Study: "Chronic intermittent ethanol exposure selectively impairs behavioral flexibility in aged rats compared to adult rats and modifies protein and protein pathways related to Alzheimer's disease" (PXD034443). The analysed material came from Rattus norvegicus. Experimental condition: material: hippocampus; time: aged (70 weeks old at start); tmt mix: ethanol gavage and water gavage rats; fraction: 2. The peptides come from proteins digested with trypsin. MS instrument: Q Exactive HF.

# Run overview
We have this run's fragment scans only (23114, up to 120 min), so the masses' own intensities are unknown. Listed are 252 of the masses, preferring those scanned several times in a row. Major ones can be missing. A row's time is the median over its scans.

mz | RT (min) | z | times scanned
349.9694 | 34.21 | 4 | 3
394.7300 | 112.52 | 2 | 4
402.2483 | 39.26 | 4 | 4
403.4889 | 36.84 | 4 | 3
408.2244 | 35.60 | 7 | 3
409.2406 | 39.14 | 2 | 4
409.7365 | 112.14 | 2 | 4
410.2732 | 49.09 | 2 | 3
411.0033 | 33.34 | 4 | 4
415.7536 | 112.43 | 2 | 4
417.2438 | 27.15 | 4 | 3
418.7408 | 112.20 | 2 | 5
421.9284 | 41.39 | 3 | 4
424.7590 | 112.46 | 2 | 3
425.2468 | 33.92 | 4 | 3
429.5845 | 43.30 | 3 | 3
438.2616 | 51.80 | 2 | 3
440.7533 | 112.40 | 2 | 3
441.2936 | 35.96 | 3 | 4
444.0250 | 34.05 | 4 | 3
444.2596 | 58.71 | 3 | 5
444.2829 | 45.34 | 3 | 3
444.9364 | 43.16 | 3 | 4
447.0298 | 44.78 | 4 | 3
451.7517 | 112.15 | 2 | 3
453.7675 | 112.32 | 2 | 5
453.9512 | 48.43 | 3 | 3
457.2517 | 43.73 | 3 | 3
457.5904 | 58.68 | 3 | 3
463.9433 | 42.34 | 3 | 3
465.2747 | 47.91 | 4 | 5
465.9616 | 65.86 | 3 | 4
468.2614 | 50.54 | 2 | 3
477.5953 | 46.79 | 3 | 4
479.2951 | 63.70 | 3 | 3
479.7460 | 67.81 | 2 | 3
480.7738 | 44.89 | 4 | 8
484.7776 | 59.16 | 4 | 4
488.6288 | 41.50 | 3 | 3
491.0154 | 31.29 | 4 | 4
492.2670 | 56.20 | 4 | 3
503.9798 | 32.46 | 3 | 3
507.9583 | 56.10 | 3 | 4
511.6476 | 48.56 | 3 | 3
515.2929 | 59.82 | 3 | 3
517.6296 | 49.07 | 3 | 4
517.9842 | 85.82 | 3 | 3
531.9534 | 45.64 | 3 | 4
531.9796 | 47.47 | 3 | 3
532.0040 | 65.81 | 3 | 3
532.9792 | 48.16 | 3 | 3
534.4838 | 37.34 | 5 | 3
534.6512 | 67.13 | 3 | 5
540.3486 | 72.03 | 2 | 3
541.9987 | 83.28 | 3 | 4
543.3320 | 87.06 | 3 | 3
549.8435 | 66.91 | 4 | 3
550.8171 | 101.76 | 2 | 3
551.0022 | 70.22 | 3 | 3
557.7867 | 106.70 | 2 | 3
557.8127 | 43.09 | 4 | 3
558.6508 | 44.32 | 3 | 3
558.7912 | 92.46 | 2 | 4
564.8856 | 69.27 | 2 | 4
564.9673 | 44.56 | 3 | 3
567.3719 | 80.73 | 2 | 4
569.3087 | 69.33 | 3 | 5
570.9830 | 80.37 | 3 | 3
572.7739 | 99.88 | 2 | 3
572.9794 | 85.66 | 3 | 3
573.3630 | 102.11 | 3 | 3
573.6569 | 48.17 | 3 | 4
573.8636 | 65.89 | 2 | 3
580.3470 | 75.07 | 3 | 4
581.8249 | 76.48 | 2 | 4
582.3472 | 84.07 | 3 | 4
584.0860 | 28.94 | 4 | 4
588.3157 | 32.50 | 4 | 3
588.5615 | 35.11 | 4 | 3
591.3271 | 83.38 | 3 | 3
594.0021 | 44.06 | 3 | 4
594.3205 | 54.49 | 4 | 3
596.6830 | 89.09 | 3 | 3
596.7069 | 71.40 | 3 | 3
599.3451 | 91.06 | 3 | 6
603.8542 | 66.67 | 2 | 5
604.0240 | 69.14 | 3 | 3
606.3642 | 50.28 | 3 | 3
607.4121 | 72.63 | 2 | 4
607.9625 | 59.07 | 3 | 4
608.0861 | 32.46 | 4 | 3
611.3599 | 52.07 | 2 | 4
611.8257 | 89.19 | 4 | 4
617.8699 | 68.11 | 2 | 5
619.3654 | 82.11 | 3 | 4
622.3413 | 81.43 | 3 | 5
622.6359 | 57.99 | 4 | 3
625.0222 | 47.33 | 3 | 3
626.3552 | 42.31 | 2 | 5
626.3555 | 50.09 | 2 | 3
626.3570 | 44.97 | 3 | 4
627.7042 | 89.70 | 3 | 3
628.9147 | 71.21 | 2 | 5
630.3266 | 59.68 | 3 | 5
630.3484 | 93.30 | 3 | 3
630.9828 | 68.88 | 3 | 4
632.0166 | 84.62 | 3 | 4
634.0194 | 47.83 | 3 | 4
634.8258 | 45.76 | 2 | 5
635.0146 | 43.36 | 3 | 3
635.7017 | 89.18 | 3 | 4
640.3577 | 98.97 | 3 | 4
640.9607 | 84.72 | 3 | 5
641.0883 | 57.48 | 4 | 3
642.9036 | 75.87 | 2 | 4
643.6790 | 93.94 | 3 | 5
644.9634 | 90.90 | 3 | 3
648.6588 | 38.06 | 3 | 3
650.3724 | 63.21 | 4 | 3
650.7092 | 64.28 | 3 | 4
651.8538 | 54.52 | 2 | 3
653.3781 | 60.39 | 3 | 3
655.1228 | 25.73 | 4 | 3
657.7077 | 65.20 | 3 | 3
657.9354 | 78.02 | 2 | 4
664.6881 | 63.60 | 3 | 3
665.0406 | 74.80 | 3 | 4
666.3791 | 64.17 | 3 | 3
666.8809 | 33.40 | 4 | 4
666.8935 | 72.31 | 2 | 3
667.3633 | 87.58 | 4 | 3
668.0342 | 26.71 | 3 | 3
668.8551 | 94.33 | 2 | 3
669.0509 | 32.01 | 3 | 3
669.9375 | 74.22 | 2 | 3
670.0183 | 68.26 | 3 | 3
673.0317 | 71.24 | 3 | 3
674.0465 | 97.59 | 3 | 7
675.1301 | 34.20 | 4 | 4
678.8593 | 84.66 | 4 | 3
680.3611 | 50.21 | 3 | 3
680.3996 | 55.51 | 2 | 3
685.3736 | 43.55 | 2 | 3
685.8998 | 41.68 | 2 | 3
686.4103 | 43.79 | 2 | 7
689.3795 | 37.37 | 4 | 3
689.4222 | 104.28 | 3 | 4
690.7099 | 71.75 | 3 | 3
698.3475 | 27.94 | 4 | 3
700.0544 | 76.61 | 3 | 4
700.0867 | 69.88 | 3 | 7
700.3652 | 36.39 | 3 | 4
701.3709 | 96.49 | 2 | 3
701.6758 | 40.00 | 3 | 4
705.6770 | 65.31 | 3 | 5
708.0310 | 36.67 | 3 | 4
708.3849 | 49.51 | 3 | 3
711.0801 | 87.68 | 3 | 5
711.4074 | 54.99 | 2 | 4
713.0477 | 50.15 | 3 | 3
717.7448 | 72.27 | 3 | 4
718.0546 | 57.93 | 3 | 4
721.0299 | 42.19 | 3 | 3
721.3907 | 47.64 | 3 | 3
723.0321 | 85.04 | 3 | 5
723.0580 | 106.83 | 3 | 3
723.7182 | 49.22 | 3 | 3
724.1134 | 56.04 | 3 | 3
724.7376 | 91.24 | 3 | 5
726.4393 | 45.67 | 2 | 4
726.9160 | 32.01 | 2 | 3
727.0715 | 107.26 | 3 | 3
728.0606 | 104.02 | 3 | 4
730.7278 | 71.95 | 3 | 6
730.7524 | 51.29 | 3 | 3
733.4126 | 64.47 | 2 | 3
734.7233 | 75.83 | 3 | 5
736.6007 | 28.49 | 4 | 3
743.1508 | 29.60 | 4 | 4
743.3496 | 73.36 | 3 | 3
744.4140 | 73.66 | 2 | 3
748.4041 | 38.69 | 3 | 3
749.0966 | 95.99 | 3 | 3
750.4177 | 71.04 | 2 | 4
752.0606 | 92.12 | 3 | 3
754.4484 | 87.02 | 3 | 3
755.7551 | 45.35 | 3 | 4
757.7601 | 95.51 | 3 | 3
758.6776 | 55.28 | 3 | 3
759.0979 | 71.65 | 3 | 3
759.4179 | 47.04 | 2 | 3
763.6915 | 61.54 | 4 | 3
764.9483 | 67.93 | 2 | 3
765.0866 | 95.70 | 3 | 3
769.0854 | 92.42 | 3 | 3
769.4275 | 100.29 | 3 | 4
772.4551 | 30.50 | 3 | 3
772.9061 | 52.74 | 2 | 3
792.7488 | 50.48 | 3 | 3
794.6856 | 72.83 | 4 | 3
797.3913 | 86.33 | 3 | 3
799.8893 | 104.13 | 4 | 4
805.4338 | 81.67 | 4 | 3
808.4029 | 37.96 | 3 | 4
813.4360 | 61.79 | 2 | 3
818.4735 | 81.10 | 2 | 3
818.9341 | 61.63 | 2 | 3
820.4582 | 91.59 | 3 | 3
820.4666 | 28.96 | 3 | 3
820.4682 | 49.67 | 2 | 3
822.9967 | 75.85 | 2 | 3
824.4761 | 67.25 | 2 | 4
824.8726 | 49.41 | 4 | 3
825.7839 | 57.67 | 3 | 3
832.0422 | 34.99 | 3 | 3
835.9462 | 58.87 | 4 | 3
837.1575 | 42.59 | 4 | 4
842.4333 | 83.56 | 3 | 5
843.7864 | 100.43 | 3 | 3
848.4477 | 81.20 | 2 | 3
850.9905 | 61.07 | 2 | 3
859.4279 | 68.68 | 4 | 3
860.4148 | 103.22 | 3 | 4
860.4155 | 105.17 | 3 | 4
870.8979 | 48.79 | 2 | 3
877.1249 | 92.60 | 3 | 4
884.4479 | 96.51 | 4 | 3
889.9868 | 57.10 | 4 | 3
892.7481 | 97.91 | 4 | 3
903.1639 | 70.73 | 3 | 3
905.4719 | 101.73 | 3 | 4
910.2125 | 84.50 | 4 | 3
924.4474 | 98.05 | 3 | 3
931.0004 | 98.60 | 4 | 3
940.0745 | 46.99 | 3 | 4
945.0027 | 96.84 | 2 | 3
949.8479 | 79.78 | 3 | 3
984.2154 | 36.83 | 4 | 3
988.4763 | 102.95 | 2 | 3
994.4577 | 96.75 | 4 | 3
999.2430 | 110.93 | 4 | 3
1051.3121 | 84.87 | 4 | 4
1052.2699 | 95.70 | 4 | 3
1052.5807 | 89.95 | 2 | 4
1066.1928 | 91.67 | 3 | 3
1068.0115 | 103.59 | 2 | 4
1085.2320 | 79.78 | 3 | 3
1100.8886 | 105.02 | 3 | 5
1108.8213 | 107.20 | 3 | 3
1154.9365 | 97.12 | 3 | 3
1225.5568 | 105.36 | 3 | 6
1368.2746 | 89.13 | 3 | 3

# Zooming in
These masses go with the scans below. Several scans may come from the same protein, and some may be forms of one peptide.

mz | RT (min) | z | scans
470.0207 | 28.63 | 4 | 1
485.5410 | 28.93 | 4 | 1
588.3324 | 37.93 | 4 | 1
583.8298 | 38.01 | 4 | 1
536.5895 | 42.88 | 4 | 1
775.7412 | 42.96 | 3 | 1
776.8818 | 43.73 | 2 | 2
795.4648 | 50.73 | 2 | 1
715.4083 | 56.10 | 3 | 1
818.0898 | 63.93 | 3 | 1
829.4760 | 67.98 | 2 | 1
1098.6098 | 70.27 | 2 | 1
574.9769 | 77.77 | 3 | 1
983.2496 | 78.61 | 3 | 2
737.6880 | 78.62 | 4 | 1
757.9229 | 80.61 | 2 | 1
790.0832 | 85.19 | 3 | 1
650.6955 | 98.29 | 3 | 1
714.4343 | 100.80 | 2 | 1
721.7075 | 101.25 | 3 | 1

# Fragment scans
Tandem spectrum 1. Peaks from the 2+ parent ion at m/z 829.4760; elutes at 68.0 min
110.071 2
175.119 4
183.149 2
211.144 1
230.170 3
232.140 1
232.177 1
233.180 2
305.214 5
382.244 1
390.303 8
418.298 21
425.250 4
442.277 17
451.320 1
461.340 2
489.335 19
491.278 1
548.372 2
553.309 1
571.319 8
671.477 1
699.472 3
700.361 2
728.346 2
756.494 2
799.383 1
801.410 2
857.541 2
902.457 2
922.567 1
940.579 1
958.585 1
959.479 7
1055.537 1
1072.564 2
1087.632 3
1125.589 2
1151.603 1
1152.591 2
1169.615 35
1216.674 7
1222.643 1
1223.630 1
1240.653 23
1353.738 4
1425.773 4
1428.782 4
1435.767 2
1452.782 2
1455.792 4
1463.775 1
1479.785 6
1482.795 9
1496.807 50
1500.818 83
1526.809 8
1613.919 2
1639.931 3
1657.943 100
Explained peaks:
175.119  y1
232.140  y2
442.277  y4
571.319  y5
700.361  y6
801.410  y7
902.457  y8
959.479  y9
1072.564  y10
1169.615  y11
1240.653  y12
418.298  b1
489.335  b2
699.472  b4
756.494  b5
857.541  b6
958.585  b7
1087.632  b8
1216.674  b9
425.250  y4-NH3
553.309  y5-H2O
1055.537  y10-NH3
1151.603  y11-H2O
1152.591  y11-NH3
1222.643  y12-H2O
1223.630  y12-NH3
940.579  b7-H2O
390.303  a1
461.340  a2
671.477  a4
1657.943  precursor
305.214  tag ion
Sequences that fit:
1. (tmtpro)-LAPLGTTEEPLGR - confident, 99%
Protein: Arf-GAP with GTPase, ANK repeat and PH domain-containing protein 2 (Agap2, Q8CGU4)

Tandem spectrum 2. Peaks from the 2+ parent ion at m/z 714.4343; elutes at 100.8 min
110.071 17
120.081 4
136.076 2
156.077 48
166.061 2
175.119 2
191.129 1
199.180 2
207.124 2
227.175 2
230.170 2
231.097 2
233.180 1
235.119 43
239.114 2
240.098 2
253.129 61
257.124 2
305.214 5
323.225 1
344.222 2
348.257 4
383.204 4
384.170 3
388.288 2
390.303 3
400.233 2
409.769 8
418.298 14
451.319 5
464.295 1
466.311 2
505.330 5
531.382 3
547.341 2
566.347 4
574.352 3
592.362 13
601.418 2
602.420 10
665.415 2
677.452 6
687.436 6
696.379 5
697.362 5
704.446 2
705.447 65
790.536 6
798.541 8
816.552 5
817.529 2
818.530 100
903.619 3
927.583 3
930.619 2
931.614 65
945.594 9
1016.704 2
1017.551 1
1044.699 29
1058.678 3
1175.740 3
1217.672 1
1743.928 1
Explained peaks:
156.077  y1
253.129  y2
384.170  y3
418.298  b1
505.330  b2
592.362  b3
705.447  b4
818.530  b5
931.614  b6
1044.699  b7
1175.740  b8
235.119  y2-H2O
574.352  b3-H2O
687.436  b4-H2O
390.303  a1
677.452  a4
790.536  a5
903.619  a6
1016.704  a7
199.180  int. LI-CO
227.175  int. LI
110.071  H immonium
305.214  tag ion
Sequences that fit:
1. (tmtpro)-LSSLIILMPH - confident, 99%
Protein: Serpin H1 (Serpinh1, A6I6G9)

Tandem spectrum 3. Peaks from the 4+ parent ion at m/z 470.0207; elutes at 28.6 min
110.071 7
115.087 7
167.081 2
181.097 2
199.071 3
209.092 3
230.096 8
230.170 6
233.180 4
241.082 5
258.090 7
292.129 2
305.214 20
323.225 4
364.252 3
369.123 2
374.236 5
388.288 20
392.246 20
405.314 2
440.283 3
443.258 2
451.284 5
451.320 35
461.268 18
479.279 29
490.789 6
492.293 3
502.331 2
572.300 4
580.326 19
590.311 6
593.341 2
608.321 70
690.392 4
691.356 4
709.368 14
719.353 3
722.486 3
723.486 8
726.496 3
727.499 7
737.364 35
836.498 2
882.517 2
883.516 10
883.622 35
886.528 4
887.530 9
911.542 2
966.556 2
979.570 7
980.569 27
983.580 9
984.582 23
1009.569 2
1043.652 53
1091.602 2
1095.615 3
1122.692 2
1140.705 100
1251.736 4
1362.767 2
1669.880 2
Explained peaks:
451.320  y1
883.622  y2
1043.652  y3
1140.705  y4
392.246  b1
479.279  b2
608.321  b3
737.364  b4
1122.692  y4-H2O
1251.736  y5-H2O
461.268  b2-H2O
590.311  b3-H2O
719.353  b4-H2O
364.252  a1
451.284  a2
580.326  a3
709.368  a4
230.096  int. PC(cam)-CO
258.090  int. PC(cam)
593.341  int. C(cam)K(tmtpro)
690.392  int. PC(cam)K(tmtpro)
305.214  tag ion
Sequences that fit:
1. (tmtpro)-SSEEPC(cam)K(tmtpro)K(tmtpro) - confident, 99%
Protein: Modulator of VRAC current 1 (Mlc1, D4ABB2)

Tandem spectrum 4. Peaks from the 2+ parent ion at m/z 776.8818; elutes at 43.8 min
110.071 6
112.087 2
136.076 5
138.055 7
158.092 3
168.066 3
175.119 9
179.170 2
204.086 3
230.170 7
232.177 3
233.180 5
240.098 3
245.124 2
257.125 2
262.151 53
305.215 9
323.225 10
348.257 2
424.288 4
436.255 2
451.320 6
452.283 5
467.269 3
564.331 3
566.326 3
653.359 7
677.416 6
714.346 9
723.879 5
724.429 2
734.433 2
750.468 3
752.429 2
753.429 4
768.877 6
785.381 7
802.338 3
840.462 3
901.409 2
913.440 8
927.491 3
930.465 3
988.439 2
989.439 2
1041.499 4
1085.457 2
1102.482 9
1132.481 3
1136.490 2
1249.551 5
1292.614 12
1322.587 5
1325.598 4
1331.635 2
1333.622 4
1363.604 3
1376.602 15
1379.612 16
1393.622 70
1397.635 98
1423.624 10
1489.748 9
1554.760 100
Explained peaks:
175.119  y1
262.151  y2
452.283  b1
566.326  b2
653.359  b3
752.429  b4
158.092  y1-NH3
245.124  y2-NH3
424.288  a1
724.429  a4
112.087  R-NH3 immonium
136.076  Y immonium
305.215  tag ion
Sequences that fit:
1. (tmtpro)-FNSVSSYSDSR - confident, 99%
Protein: Nitric oxide synthase 1 (Nos1, P29476)

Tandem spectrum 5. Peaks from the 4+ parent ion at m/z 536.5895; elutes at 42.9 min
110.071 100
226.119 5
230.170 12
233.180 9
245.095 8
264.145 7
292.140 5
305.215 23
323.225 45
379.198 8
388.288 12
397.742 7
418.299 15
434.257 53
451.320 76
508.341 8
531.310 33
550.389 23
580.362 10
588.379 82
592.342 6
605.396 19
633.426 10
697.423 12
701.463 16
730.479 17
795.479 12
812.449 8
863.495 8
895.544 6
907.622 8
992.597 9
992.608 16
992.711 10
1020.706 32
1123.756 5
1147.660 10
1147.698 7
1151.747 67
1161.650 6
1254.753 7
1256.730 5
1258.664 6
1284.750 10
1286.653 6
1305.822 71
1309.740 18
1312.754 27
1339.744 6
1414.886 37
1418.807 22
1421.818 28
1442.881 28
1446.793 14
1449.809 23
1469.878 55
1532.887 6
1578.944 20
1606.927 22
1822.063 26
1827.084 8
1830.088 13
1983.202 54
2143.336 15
Explained peaks:
451.320  y1
588.379  y2
701.463  y3
895.544  y5
992.597  y6
907.622  b3
1020.706  b4
1151.747  b5
1305.822  b7
1442.881  b8
992.711  a4
1123.756  a5
1414.886  a8
2143.336  precursor
292.140  int. PGH
110.071  H immonium
305.215  tag ion
Sequences that fit:
1. (tmtpro)-K(tmtpro)IGIMPGHIHK(tmtpro) - confident, 98%
Protein: Succinate--CoA ligase [ADP/GDP-forming] subunit alpha, mitochondrial (Suclg1, P13086)

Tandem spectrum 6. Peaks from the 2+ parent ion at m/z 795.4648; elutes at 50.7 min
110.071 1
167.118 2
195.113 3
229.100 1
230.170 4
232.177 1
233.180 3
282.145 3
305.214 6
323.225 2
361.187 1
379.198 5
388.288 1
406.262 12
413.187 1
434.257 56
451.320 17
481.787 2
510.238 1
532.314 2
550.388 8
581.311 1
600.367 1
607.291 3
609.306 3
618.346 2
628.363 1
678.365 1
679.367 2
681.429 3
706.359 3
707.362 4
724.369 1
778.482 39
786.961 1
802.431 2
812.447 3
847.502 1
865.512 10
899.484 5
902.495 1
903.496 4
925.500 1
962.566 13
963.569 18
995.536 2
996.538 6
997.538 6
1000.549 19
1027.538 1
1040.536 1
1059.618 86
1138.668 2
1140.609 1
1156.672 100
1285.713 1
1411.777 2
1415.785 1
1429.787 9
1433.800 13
Explained peaks:
451.320  y1
550.388  y2
681.429  y3
778.482  y4
865.512  y5
962.566  y6
481.787  y6^2
1059.618  y7
1156.672  y8
434.257  b1
628.363  b3
812.447  b5
1040.536  b7
847.502  y5-H2O
1138.668  y8-H2O
406.262  a1
600.367  a3
167.118  int. PP-CO
195.113  int. PP
229.100  int. PM
282.145  int. PPS
379.198  int. PPPS
413.187  int. PSPM
510.238  int. PPSPM
607.291  int. PPPSPM
609.306  int. PPSPMV
305.214  tag ion
Sequences that fit:
1. (tmtpro)-EPPPSPMVK(tmtpro) - confident, 99%
Protein: Arf-GAP with GTPase, ANK repeat and PH domain-containing protein 2 (Agap2, Q8CGU4)

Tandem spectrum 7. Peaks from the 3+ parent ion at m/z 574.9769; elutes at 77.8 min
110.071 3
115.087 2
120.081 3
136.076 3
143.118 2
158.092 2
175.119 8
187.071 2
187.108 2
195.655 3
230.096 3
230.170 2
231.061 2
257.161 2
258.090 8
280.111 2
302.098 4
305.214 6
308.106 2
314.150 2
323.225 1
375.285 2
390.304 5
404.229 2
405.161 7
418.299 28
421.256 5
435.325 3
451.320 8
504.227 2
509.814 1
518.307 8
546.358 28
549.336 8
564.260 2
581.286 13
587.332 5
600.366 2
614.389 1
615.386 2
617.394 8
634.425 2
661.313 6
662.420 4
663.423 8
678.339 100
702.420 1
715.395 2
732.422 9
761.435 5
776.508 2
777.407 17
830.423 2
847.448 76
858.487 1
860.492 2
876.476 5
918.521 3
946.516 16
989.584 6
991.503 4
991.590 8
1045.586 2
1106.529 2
Explained peaks:
175.119  y1
421.256  y3
581.286  y4
678.339  y5
777.407  y6
876.476  y7
991.503  y8
1106.529  y9
418.299  b1
546.358  b2
617.394  b3
732.422  b4
847.448  b5
946.516  b6
1045.586  b7
158.092  y1-NH3
257.161  y2-NH3
404.229  y3-NH3
564.260  y4-NH3
661.313  y5-NH3
600.366  b3-NH3
715.395  b4-NH3
830.423  b5-NH3
390.304  a1
918.521  a6
187.071  int. AD
230.096  int. PC(cam)-CO
231.061  int. DD
258.090  int. PC(cam)
280.111  int. C(cam)F-CO
302.098  int. ADD
308.106  int. C(cam)F
405.161  int. PC(cam)F
504.227  int. VPC(cam)F
120.081  F immonium
305.214  tag ion
Sequences that fit:
1. (tmtpro)-IQADDVVPC(cam)FVR - confident, 99%
Protein: Nitric oxide synthase 1 (Nos1, P29476)

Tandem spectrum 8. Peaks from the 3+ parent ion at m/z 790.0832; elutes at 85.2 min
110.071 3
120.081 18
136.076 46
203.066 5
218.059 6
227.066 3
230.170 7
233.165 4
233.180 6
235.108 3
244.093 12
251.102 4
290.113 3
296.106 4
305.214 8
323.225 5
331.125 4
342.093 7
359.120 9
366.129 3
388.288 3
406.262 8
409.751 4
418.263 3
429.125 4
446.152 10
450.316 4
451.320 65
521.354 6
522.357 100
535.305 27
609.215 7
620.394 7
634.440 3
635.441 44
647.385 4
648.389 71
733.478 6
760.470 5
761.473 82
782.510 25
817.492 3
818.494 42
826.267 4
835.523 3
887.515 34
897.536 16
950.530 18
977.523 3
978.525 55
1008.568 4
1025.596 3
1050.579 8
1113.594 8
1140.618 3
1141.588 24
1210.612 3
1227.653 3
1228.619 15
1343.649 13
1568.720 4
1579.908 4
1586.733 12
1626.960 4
Explained peaks:
451.320  y1
522.357  y2
635.441  y3
782.510  y4
897.536  y5
1025.596  y6
1140.618  y7
1227.653  y8
406.262  b1
535.305  b2
648.389  b3
761.473  b4
818.494  b5
978.525  b6
1141.588  b7
1228.619  b8
1343.649  b9
1586.733  b11
1008.568  y6-NH3
1210.612  b8-H2O
1568.720  b11-H2O
620.394  a3
733.478  a4
950.530  a6
1113.594  a7
203.066  int. SD
218.059  int. GC(cam)
244.093  int. DQ
251.102  int. YS
331.125  int. SDQ
359.120  int. DQD
366.129  int. YSD
446.152  int. SDQD
120.081  F immonium
136.076  Y immonium
305.214  tag ion
Sequences that fit:
1. (tmtpro)-TELLGC(cam)YSDQDFLAK(tmtpro) - confident, 99%
Protein: Mitoguardin 2 (Miga2, A6JTY1)

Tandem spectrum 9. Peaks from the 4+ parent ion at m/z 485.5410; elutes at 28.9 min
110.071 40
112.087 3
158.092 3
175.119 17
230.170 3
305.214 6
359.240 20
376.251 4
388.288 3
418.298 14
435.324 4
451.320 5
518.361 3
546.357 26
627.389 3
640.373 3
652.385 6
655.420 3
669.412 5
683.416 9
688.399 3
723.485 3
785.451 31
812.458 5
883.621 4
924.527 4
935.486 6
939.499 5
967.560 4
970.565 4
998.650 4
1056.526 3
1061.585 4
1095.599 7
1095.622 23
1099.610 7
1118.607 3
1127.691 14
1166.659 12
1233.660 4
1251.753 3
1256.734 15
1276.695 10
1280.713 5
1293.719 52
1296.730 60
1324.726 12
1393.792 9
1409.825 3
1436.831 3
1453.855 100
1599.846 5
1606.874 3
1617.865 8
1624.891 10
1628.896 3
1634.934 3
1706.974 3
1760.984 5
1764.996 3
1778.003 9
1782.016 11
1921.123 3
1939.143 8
Explained peaks:
451.320  y1
883.621  y2
998.650  y3
1127.691  y4
1256.734  y5
1393.792  y6
418.298  b1
546.357  b2
683.416  b3
812.458  b4
1056.526  b6
688.399  y6-H2O^2
518.361  a2
655.420  a3
1939.143  precursor
110.071  H immonium
305.214  tag ion
Sequences that fit:
1. (tmtpro)-LQHEEDK(tmtpro)K(tmtpro) - confident, 99%
Protein: Family with sequence similarity 184, member A (Fam184a, A0A8I5ZS46)

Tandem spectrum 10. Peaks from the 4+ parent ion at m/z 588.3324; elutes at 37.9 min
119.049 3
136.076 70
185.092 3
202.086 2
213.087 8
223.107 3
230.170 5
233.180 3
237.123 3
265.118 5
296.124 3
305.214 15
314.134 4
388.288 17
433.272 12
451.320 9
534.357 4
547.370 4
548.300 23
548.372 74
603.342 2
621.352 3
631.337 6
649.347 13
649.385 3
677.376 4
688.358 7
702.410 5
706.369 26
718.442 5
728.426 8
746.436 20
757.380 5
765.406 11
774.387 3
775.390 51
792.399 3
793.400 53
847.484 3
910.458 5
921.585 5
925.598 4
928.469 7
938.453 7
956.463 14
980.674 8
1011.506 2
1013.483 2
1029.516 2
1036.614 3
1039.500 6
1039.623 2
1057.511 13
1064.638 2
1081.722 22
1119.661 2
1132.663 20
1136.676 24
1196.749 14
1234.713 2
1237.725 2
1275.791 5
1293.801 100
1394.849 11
Explained peaks:
451.320  y1
548.372  y2
980.674  y3
1081.722  y4
1196.749  y5
1293.801  y6
1394.849  y7
433.272  b1
548.300  b2
649.347  b3
706.369  b4
793.400  b5
956.463  b6
1057.511  b7
1275.791  y6-H2O
631.337  b3-H2O
688.358  b4-H2O
775.390  b5-H2O
938.453  b6-H2O
1039.500  b7-H2O
621.352  a3
765.406  a5
928.469  a6
1029.516  a7
185.092  int. PD-CO
213.087  int. PD
237.123  int. YT-CO
265.118  int. YT
296.124  int. TPD-H2O
314.134  int. TPD
534.357  int. TK(tmtpro)
649.385  int. DTK(tmtpro)
746.436  int. PDTK(tmtpro)
136.076  Y immonium
305.214  tag ion
Sequences that fit:
1. (tmtpro)-QDTGSYTPDTK(tmtpro)PK(tmtpro) - confident, 99%
Protein: Modulator of VRAC current 1 (Mlc1, D4ABB2)

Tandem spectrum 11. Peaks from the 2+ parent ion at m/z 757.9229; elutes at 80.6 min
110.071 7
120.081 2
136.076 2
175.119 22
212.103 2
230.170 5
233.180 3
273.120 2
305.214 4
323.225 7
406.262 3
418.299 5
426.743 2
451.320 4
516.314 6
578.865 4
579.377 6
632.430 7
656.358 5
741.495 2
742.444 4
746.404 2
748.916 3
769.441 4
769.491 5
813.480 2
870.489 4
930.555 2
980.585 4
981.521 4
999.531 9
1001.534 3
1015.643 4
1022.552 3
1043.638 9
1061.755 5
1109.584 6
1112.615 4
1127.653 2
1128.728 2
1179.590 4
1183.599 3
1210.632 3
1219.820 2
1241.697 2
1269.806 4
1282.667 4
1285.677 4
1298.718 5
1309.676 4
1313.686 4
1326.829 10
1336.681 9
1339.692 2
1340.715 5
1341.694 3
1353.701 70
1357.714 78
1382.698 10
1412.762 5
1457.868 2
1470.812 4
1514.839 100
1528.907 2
Explained peaks:
175.119  y1
516.314  y4
746.404  y6
1022.552  y8
1109.584  y9
406.262  b1
656.358  b3
769.441  b4
870.489  b5
999.531  b6
1112.615  b7
1340.715  b9
273.120  y2-NH3
981.521  b6-H2O
748.916  precursor-H2O^2
1514.839  precursor
136.076  Y immonium
305.214  tag ion
Sequences that fit:
1. (tmtpro)-TSYLTELIDR - confident, 99%
Protein: Serine/threonine-protein kinase 24 (Stk24, B0LT89)

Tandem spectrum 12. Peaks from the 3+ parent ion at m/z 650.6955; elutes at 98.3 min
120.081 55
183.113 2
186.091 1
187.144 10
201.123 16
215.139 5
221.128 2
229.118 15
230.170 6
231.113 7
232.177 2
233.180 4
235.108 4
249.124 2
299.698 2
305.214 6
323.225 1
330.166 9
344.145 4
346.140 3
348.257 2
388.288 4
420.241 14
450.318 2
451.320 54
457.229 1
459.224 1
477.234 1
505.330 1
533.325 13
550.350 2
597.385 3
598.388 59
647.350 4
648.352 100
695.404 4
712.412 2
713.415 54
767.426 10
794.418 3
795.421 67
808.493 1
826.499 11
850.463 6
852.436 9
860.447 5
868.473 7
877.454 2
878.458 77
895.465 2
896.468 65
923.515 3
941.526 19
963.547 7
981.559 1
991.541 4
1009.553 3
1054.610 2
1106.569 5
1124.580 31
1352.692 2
Explained peaks:
451.320  y1
598.388  y2
299.698  y2^2
713.415  y3
826.499  y4
941.526  y5
1054.610  y6
420.241  b1
533.325  b2
648.352  b3
795.421  b4
896.468  b5
1009.553  b6
1124.580  b7
1352.692  b9
695.404  y3-H2O
808.493  y4-H2O
923.515  y5-H2O
878.458  b5-H2O
991.541  b6-H2O
1106.569  b7-H2O
505.330  a2
767.426  a4
868.473  a5
981.559  a6
187.144  int. TI-CO
201.123  int. LD-CO
215.139  int. TI
221.128  int. FT-CO
229.118  int. LD
231.113  int. FT-H2O
249.124  int. FT
330.166  int. TID
344.145  int. DLD
457.229  int. IDLD
477.234  int. LDFT
120.081  F immonium
305.214  tag ion
Sequences that fit:
1. (tmtpro)-DLDFTIDLDFK(tmtpro) - confident, 99%
Protein: Protein arginine N-methyltransferase 1 (Prmt1, Q63009)

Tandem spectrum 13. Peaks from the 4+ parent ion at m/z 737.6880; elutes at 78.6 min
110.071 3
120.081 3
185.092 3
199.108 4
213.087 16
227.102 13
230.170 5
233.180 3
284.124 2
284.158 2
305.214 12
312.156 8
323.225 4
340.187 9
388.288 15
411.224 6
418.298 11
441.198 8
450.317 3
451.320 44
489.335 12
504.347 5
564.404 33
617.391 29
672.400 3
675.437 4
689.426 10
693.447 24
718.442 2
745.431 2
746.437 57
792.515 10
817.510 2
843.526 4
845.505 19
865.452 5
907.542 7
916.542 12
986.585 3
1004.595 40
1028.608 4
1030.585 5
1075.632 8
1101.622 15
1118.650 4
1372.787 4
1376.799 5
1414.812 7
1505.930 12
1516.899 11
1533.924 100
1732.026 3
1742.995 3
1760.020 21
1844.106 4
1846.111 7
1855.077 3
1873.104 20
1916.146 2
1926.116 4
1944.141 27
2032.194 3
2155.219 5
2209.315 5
Explained peaks:
451.320  y1
564.404  y2
693.447  y3
792.515  y4
907.542  y5
1004.595  y6
1075.632  y7
1414.812  y10
2032.194  y13
418.298  b1
489.335  b2
617.391  b3
746.437  b4
845.505  b5
916.542  b6
1030.585  b7
1101.622  b8
1533.924  b9
1760.020  b11
1873.104  b12
1944.141  b13
675.437  y3-H2O
986.585  y6-H2O
1516.899  b9-NH3
1742.995  b11-NH3
1926.116  b13-H2O
718.442  a4
817.510  a5
1505.930  a9
1732.026  a11
1916.146  a13
185.092  int. PD-CO
199.108  int. PE-CO
213.087  int. PD
227.102  int. PE
284.124  int. APD
312.156  int. PDV
340.187  int. PEI
411.224  int. PEIA
441.198  int. PDVE
504.347  int. AK(tmtpro)
689.426  int. ANAK(tmtpro)
305.214  tag ion
Sequences that fit:
1. (tmtpro)-LAQEVANAK(tmtpro)PEIAPDVELK(tmtpro) - confident, 99%
Protein: Deoxynucleoside triphosphate triphosphohydrolase SAMHD1 (Samhd1, D3Z898)

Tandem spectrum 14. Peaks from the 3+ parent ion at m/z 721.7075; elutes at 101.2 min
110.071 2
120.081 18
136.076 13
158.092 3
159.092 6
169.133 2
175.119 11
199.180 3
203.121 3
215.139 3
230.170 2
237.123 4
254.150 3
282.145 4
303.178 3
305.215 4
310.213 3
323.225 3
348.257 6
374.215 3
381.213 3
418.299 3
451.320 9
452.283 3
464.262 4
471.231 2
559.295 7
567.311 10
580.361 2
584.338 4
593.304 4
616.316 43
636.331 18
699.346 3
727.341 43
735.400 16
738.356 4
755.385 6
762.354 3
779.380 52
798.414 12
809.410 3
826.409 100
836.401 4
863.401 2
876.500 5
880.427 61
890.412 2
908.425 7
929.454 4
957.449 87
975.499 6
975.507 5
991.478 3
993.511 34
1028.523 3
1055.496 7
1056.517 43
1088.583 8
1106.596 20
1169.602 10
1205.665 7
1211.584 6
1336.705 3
Explained peaks:
175.119  y1
303.178  y3
374.215  y4
559.295  y6
616.316  y7
779.380  y8
880.427  y9
993.511  y10
1106.596  y11
1205.665  y12
1336.705  y13
452.283  b1
567.311  b2
727.341  b3
826.409  b4
957.449  b5
1056.517  b6
1169.602  b7
158.092  y1-NH3
471.231  y5-NH3
762.354  y8-NH3
863.401  y9-NH3
975.499  y10-H2O
1088.583  y11-H2O
699.346  a3
798.414  a4
929.454  a5
1028.523  a6
215.139  int. LT
120.081  F immonium
136.076  Y immonium
305.215  tag ion
Sequences that fit:
1. (tmtpro)-FDC(cam)VMVLLTYGANAGAR with an M+1 precursor - confident, 99%
Protein: 85/88 kDa calcium-independent phospholipase A2 (Pla2g6, P97570)

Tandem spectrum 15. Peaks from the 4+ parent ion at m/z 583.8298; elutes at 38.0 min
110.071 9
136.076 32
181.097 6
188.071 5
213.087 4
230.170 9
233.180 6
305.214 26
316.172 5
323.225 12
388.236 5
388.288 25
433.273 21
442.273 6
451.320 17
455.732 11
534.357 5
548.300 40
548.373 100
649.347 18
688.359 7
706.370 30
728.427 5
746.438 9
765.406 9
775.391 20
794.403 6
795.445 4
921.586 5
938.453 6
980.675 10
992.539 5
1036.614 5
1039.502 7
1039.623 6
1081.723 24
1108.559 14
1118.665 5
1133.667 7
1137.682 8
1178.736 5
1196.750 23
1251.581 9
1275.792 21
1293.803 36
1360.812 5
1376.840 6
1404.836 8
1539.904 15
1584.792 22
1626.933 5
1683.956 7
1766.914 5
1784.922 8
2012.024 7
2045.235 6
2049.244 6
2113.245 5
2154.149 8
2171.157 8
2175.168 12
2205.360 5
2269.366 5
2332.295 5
Relative to scan 10, the neutral mass is about 18.01 Da lighter. The peaks in common include scan 10's b3, b4, y1, y2, y3, y4, y5 and y6. Moved by the same mass: that scan's b7 to 1039.502, y7 to 1376.840.
Explained peaks:
451.320  y1
548.373  y2
980.675  y3
1081.723  y4
1196.750  y5
1293.803  y6
1376.840  y7
1539.904  y8
1626.933  y9
1683.956  y10
433.273  b1
548.300  b2
649.347  b3
706.370  b4
1039.502  b7
1251.581  b9
1784.922  b11
1178.736  y5-H2O
1275.792  y6-H2O
688.359  b4-H2O
775.391  b5-H2O
938.453  b6-H2O
1766.914  b11-H2O
2332.295  precursor
181.097  int. T(-h2o)P
213.087  int. PD
534.357  int. TK(tmtpro)
746.438  int. PDTK(tmtpro)
136.076  Y immonium
305.214  tag ion
Sequences that fit:
1. (tmtpro)-QDTGSYT(-h2o)PDTK(tmtpro)PK(tmtpro) - tentative, 50%
2. (tmtpro)-QDTGS(-h2o)YTPDTK(tmtpro)PK(tmtpro) - doubtful, 30%
The peaks do not settle the modification site.
Protein: Modulator of VRAC current 1 (Mlc1, D4ABB2)

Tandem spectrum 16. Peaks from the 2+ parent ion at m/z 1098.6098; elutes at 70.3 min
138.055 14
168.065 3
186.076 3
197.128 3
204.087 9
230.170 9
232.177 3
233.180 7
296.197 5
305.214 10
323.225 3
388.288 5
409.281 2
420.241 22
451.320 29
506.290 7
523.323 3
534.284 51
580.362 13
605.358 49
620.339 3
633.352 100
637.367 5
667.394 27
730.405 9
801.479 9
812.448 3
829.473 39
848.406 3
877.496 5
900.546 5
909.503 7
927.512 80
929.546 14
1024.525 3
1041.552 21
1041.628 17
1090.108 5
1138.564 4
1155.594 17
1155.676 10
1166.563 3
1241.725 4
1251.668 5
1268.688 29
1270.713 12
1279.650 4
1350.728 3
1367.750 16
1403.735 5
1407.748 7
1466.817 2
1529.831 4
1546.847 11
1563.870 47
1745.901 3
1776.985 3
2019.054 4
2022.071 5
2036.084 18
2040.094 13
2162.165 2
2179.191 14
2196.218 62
Explained peaks:
451.320  y1
580.362  y2
667.394  y3
927.512  y5
1041.552  y6
1155.594  y7
1268.688  y8
1367.750  y9
1466.817  y10
1563.870  y11
1776.985  y13
420.241  b1
534.284  b2
633.352  b3
730.405  b4
829.473  b5
1041.628  b7
1155.676  b8
1529.831  b11
1745.901  b13
909.503  y5-H2O
1024.525  y6-NH3
1138.564  y7-NH3
1350.728  y9-NH3
1546.847  y11-NH3
812.448  b5-NH3
506.290  a2
605.358  a3
801.479  a5
2196.218  precursor
197.128  int. VP
296.197  int. VPV
409.281  int. PVVL
523.323  int. PVVLN
637.367  int. PVVLNN
305.214  tag ion
Sequences that fit:
1. (tmtpro)-DNVPVVLNNPYSEK(tmtpro) - confident, 99%
Protein: a variant or close relative of Nitric oxide synthase 1 (Nos1, P29476)

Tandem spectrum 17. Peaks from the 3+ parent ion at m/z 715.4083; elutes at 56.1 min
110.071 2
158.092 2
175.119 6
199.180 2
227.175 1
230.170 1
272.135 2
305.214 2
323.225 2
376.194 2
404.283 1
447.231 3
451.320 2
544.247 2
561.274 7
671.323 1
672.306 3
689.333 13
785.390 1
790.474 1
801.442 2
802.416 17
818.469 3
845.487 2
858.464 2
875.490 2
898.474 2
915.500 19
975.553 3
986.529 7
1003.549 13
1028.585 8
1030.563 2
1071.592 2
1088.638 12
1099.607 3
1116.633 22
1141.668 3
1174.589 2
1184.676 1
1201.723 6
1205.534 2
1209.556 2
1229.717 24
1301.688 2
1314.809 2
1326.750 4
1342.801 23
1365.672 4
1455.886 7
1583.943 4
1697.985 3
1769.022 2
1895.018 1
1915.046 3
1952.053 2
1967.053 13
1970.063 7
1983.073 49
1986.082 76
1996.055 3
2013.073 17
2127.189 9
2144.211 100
Explained peaks:
175.119  y1
376.194  y3
447.231  y4
561.274  y5
689.333  y6
802.416  y7
915.500  y8
1028.585  y9
1141.668  y10
1326.750  y12
404.283  b1
818.469  b4
875.490  b5
1003.549  b6
1116.633  b7
1229.717  b8
1342.801  b9
1455.886  b10
1583.943  b11
1697.985  b12
1769.022  b13
158.092  y1-NH3
272.135  y2-NH3
544.247  y5-NH3
671.323  y6-H2O
672.306  y6-NH3
785.390  y7-NH3
898.474  y8-NH3
801.442  b4-NH3
858.464  b5-NH3
986.529  b6-NH3
1099.607  b7-NH3
790.474  a4
975.553  a6
1088.638  a7
1201.723  a8
1314.809  a9
2144.211  precursor
199.180  int. LI-CO
227.175  int. LI
305.214  tag ion
Sequences that fit:
1. (tmtpro)-VREEGQLILLQNASNR - confident, 99%
Protein: 85/88 kDa calcium-independent phospholipase A2 (Pla2g6, P97570)

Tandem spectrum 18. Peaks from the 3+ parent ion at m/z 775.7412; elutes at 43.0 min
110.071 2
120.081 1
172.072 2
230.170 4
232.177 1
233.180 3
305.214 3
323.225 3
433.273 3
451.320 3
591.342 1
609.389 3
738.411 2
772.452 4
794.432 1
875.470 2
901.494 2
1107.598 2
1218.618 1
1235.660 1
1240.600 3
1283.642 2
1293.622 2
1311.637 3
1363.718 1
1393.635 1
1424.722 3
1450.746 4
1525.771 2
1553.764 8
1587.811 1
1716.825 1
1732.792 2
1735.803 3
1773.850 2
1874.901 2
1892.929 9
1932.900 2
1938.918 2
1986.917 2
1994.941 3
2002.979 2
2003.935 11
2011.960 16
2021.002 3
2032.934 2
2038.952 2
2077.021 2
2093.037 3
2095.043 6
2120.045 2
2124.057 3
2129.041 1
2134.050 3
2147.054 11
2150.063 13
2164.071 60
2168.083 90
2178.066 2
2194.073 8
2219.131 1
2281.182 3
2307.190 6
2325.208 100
Explained peaks: none
Sequences that fit: no reliable match

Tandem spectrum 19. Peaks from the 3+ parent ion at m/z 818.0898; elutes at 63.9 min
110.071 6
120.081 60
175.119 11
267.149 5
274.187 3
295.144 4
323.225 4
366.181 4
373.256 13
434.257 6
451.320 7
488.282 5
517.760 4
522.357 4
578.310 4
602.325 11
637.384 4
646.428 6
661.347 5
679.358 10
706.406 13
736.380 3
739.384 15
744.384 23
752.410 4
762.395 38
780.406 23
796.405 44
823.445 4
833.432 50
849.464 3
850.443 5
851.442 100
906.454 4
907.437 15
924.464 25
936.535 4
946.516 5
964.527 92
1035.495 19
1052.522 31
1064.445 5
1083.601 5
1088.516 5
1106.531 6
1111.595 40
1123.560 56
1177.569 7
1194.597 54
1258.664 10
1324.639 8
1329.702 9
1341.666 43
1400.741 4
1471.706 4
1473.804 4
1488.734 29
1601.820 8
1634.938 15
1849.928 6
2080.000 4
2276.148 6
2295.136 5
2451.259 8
Explained peaks:
175.119  y1
274.187  y2
373.256  y3
488.282  y4
602.325  y5
739.384  y6
796.405  y7
924.464  y8
1052.522  y9
1123.560  y10
1194.597  y11
1341.666  y12
1488.734  y13
1601.820  y14
434.257  b1
578.310  b3
679.358  b4
780.406  b5
851.442  b6
964.527  b7
1111.595  b8
1258.664  b9
1329.702  b10
1400.741  b11
2080.000  b17
906.454  y8-H2O
907.437  y8-NH3
1035.495  y9-NH3
517.760  y9-H2O^2
1106.531  y10-NH3
1177.569  y11-NH3
1324.639  y12-NH3
1471.706  y13-NH3
661.347  b4-H2O
762.395  b5-H2O
833.432  b6-H2O
946.516  b7-H2O
752.410  a5
823.445  a6
936.535  a7
1083.601  a8
267.149  int. FF-CO
295.144  int. FF
366.181  int. FFA
110.071  H immonium
120.081  F immonium
Sequences that fit:
1. (tmtpro)-ESGTTALFFAAQQGHNDVVR - confident, 99%
Protein: Ankyrin repeat domain 29 (Ankrd29, A0A8I6A693)

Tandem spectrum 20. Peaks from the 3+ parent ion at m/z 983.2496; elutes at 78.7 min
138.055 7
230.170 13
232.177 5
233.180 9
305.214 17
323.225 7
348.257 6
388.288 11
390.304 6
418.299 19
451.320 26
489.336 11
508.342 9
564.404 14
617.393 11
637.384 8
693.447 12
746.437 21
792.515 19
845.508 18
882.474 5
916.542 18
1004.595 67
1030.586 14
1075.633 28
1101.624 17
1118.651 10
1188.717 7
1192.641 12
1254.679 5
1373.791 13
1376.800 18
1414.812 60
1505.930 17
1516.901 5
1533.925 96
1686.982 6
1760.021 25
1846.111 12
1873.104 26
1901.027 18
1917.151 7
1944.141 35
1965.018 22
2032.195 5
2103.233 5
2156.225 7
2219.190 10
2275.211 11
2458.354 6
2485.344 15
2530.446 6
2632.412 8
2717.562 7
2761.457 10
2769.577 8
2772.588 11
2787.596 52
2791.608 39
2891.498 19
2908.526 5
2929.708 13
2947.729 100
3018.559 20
Same neutral mass as scan 13, in a different charge state and at about the same time. Recurring here: that scan's y1, y2, y3, y4, y6, y7, y10 and y13.
Explained peaks:
451.320  y1
564.404  y2
693.447  y3
792.515  y4
1004.595  y6
1075.633  y7
1188.717  y8
1414.812  y10
2032.195  y13
2103.233  y14
2530.446  y18
418.299  b1
489.336  b2
617.393  b3
746.437  b4
845.508  b5
916.542  b6
1030.586  b7
1101.624  b8
1533.925  b9
1760.021  b11
1873.104  b12
1944.141  b13
2156.225  b15
1516.901  b9-NH3
390.304  a1
1505.930  a9
2947.729  precursor
305.214  tag ion
Sequences that fit:
1. (tmtpro)-LAQEVANAK(tmtpro)PEIAPDVELK(tmtpro) - confident, 99%
Protein: Deoxynucleoside triphosphate triphosphohydrolase SAMHD1 (Samhd1, D3Z898)

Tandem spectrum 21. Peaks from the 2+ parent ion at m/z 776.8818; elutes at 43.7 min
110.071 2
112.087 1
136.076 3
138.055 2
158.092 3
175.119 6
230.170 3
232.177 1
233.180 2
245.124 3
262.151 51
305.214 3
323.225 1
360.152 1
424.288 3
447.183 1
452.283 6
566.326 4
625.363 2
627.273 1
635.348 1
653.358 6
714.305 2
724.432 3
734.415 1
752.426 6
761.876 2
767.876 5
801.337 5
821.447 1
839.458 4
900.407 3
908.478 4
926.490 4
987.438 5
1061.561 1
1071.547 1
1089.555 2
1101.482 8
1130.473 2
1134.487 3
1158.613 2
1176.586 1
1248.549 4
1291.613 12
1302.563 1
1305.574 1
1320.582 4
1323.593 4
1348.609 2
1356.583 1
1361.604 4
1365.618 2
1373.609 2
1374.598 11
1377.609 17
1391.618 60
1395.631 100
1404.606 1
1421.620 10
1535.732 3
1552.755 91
The same precursor as scan 4 and at about the same time. Shared peaks include scan 4's b1, b2, b3, b4, y1 and y2.
Explained peaks:
175.119  y1
262.151  y2
627.273  y5
714.305  y6
801.337  y7
900.407  y8
987.438  y9
1101.482  y10
452.283  b1
566.326  b2
653.358  b3
752.426  b4
839.458  b5
926.490  b6
1089.555  b7
1176.586  b8
1291.613  b9
158.092  y1-NH3
245.124  y2-NH3
360.152  y3-NH3
447.183  y4-NH3
635.348  b3-H2O
734.415  b4-H2O
821.447  b5-H2O
908.478  b6-H2O
1071.547  b7-H2O
424.288  a1
625.363  a3
724.432  a4
1061.561  a7
767.876  precursor-H2O^2
1552.755  precursor
112.087  R-NH3 immonium
136.076  Y immonium
305.214  tag ion
Sequences that fit:
1. (tmtpro)-FNSVSSYSDSR - confident, 99%
Protein: Nitric oxide synthase 1 (Nos1, P29476)

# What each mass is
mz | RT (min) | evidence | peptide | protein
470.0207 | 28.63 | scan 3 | (tmtpro)-SSEEPC(cam)K(tmtpro)K(tmtpro) | Mlc1
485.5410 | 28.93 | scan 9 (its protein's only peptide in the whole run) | (tmtpro)-LQHEEDK(tmtpro)K(tmtpro) | Fam184a (rests on one peptide)
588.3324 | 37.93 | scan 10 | (tmtpro)-QDTGSYTPDTK(tmtpro)PK(tmtpro) | Mlc1
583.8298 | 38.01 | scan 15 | (tmtpro)-QDTGSYT(-h2o)PDTK(tmtpro)PK(tmtpro) (site uncertain) | Mlc1
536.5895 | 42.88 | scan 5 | (tmtpro)-K(tmtpro)IGIMPGHIHK(tmtpro) | Suclg1
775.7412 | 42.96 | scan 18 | unknown | -
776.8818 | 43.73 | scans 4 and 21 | (tmtpro)-FNSVSSYSDSR | Nos1
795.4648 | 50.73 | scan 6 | (tmtpro)-EPPPSPMVK(tmtpro) | Agap2
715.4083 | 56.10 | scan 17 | (tmtpro)-VREEGQLILLQNASNR | Pla2g6
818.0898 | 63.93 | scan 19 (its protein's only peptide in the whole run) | (tmtpro)-ESGTTALFFAAQQGHNDVVR | Ankrd29 (rests on one peptide)
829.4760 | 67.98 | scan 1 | (tmtpro)-LAPLGTTEEPLGR | Agap2
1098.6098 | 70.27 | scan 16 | (tmtpro)-DNVPVVLNNPYSEK(tmtpro) | a variant or close relative of Nos1
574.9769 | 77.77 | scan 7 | (tmtpro)-IQADDVVPC(cam)FVR | Nos1
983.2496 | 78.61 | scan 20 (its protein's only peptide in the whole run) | (tmtpro)-LAQEVANAK(tmtpro)PEIAPDVELK(tmtpro) | Samhd1 (rests on one peptide)
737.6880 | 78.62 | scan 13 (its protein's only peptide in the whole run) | (tmtpro)-LAQEVANAK(tmtpro)PEIAPDVELK(tmtpro) | Samhd1 (rests on one peptide)
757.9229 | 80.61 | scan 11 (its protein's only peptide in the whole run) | (tmtpro)-TSYLTELIDR | Stk24 (rests on one peptide)
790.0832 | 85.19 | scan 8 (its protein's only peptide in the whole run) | (tmtpro)-TELLGC(cam)YSDQDFLAK(tmtpro) | Miga2 (rests on one peptide)
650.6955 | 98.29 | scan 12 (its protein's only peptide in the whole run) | (tmtpro)-DLDFTIDLDFK(tmtpro) | Prmt1 (rests on one peptide)
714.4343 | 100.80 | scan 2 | (tmtpro)-LSSLIILMPH | Serpinh1
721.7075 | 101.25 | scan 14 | (tmtpro)-FDC(cam)VMVLLTYGANAGAR with an M+1 precursor | Pla2g6

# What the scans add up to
- Scans 1 and 6: 2 peptides of Arf-GAP with GTPase, ANK repeat and PH domain-containing protein 2 (Agap2, Q8CGU4). These scans cover residues 817-825 and 1038-1050 of its 1186 residues.
- Scans 3, 10 and 15: 2 peptides of Modulator of VRAC current 1 (Mlc1, D4ABB2). These scans cover residues 53-65 and 196-203 of its 418 residues.
- Scans 4, 7, 16 and 21: 3 peptides of Nitric oxide synthase 1 (Nos1, P29476) or of its close relatives.
- Scans 14 and 17: 2 peptides of 85/88 kDa calcium-independent phospholipase A2 (Pla2g6, P97570). These scans cover residues 38-53 and 330-346 of its 807 residues.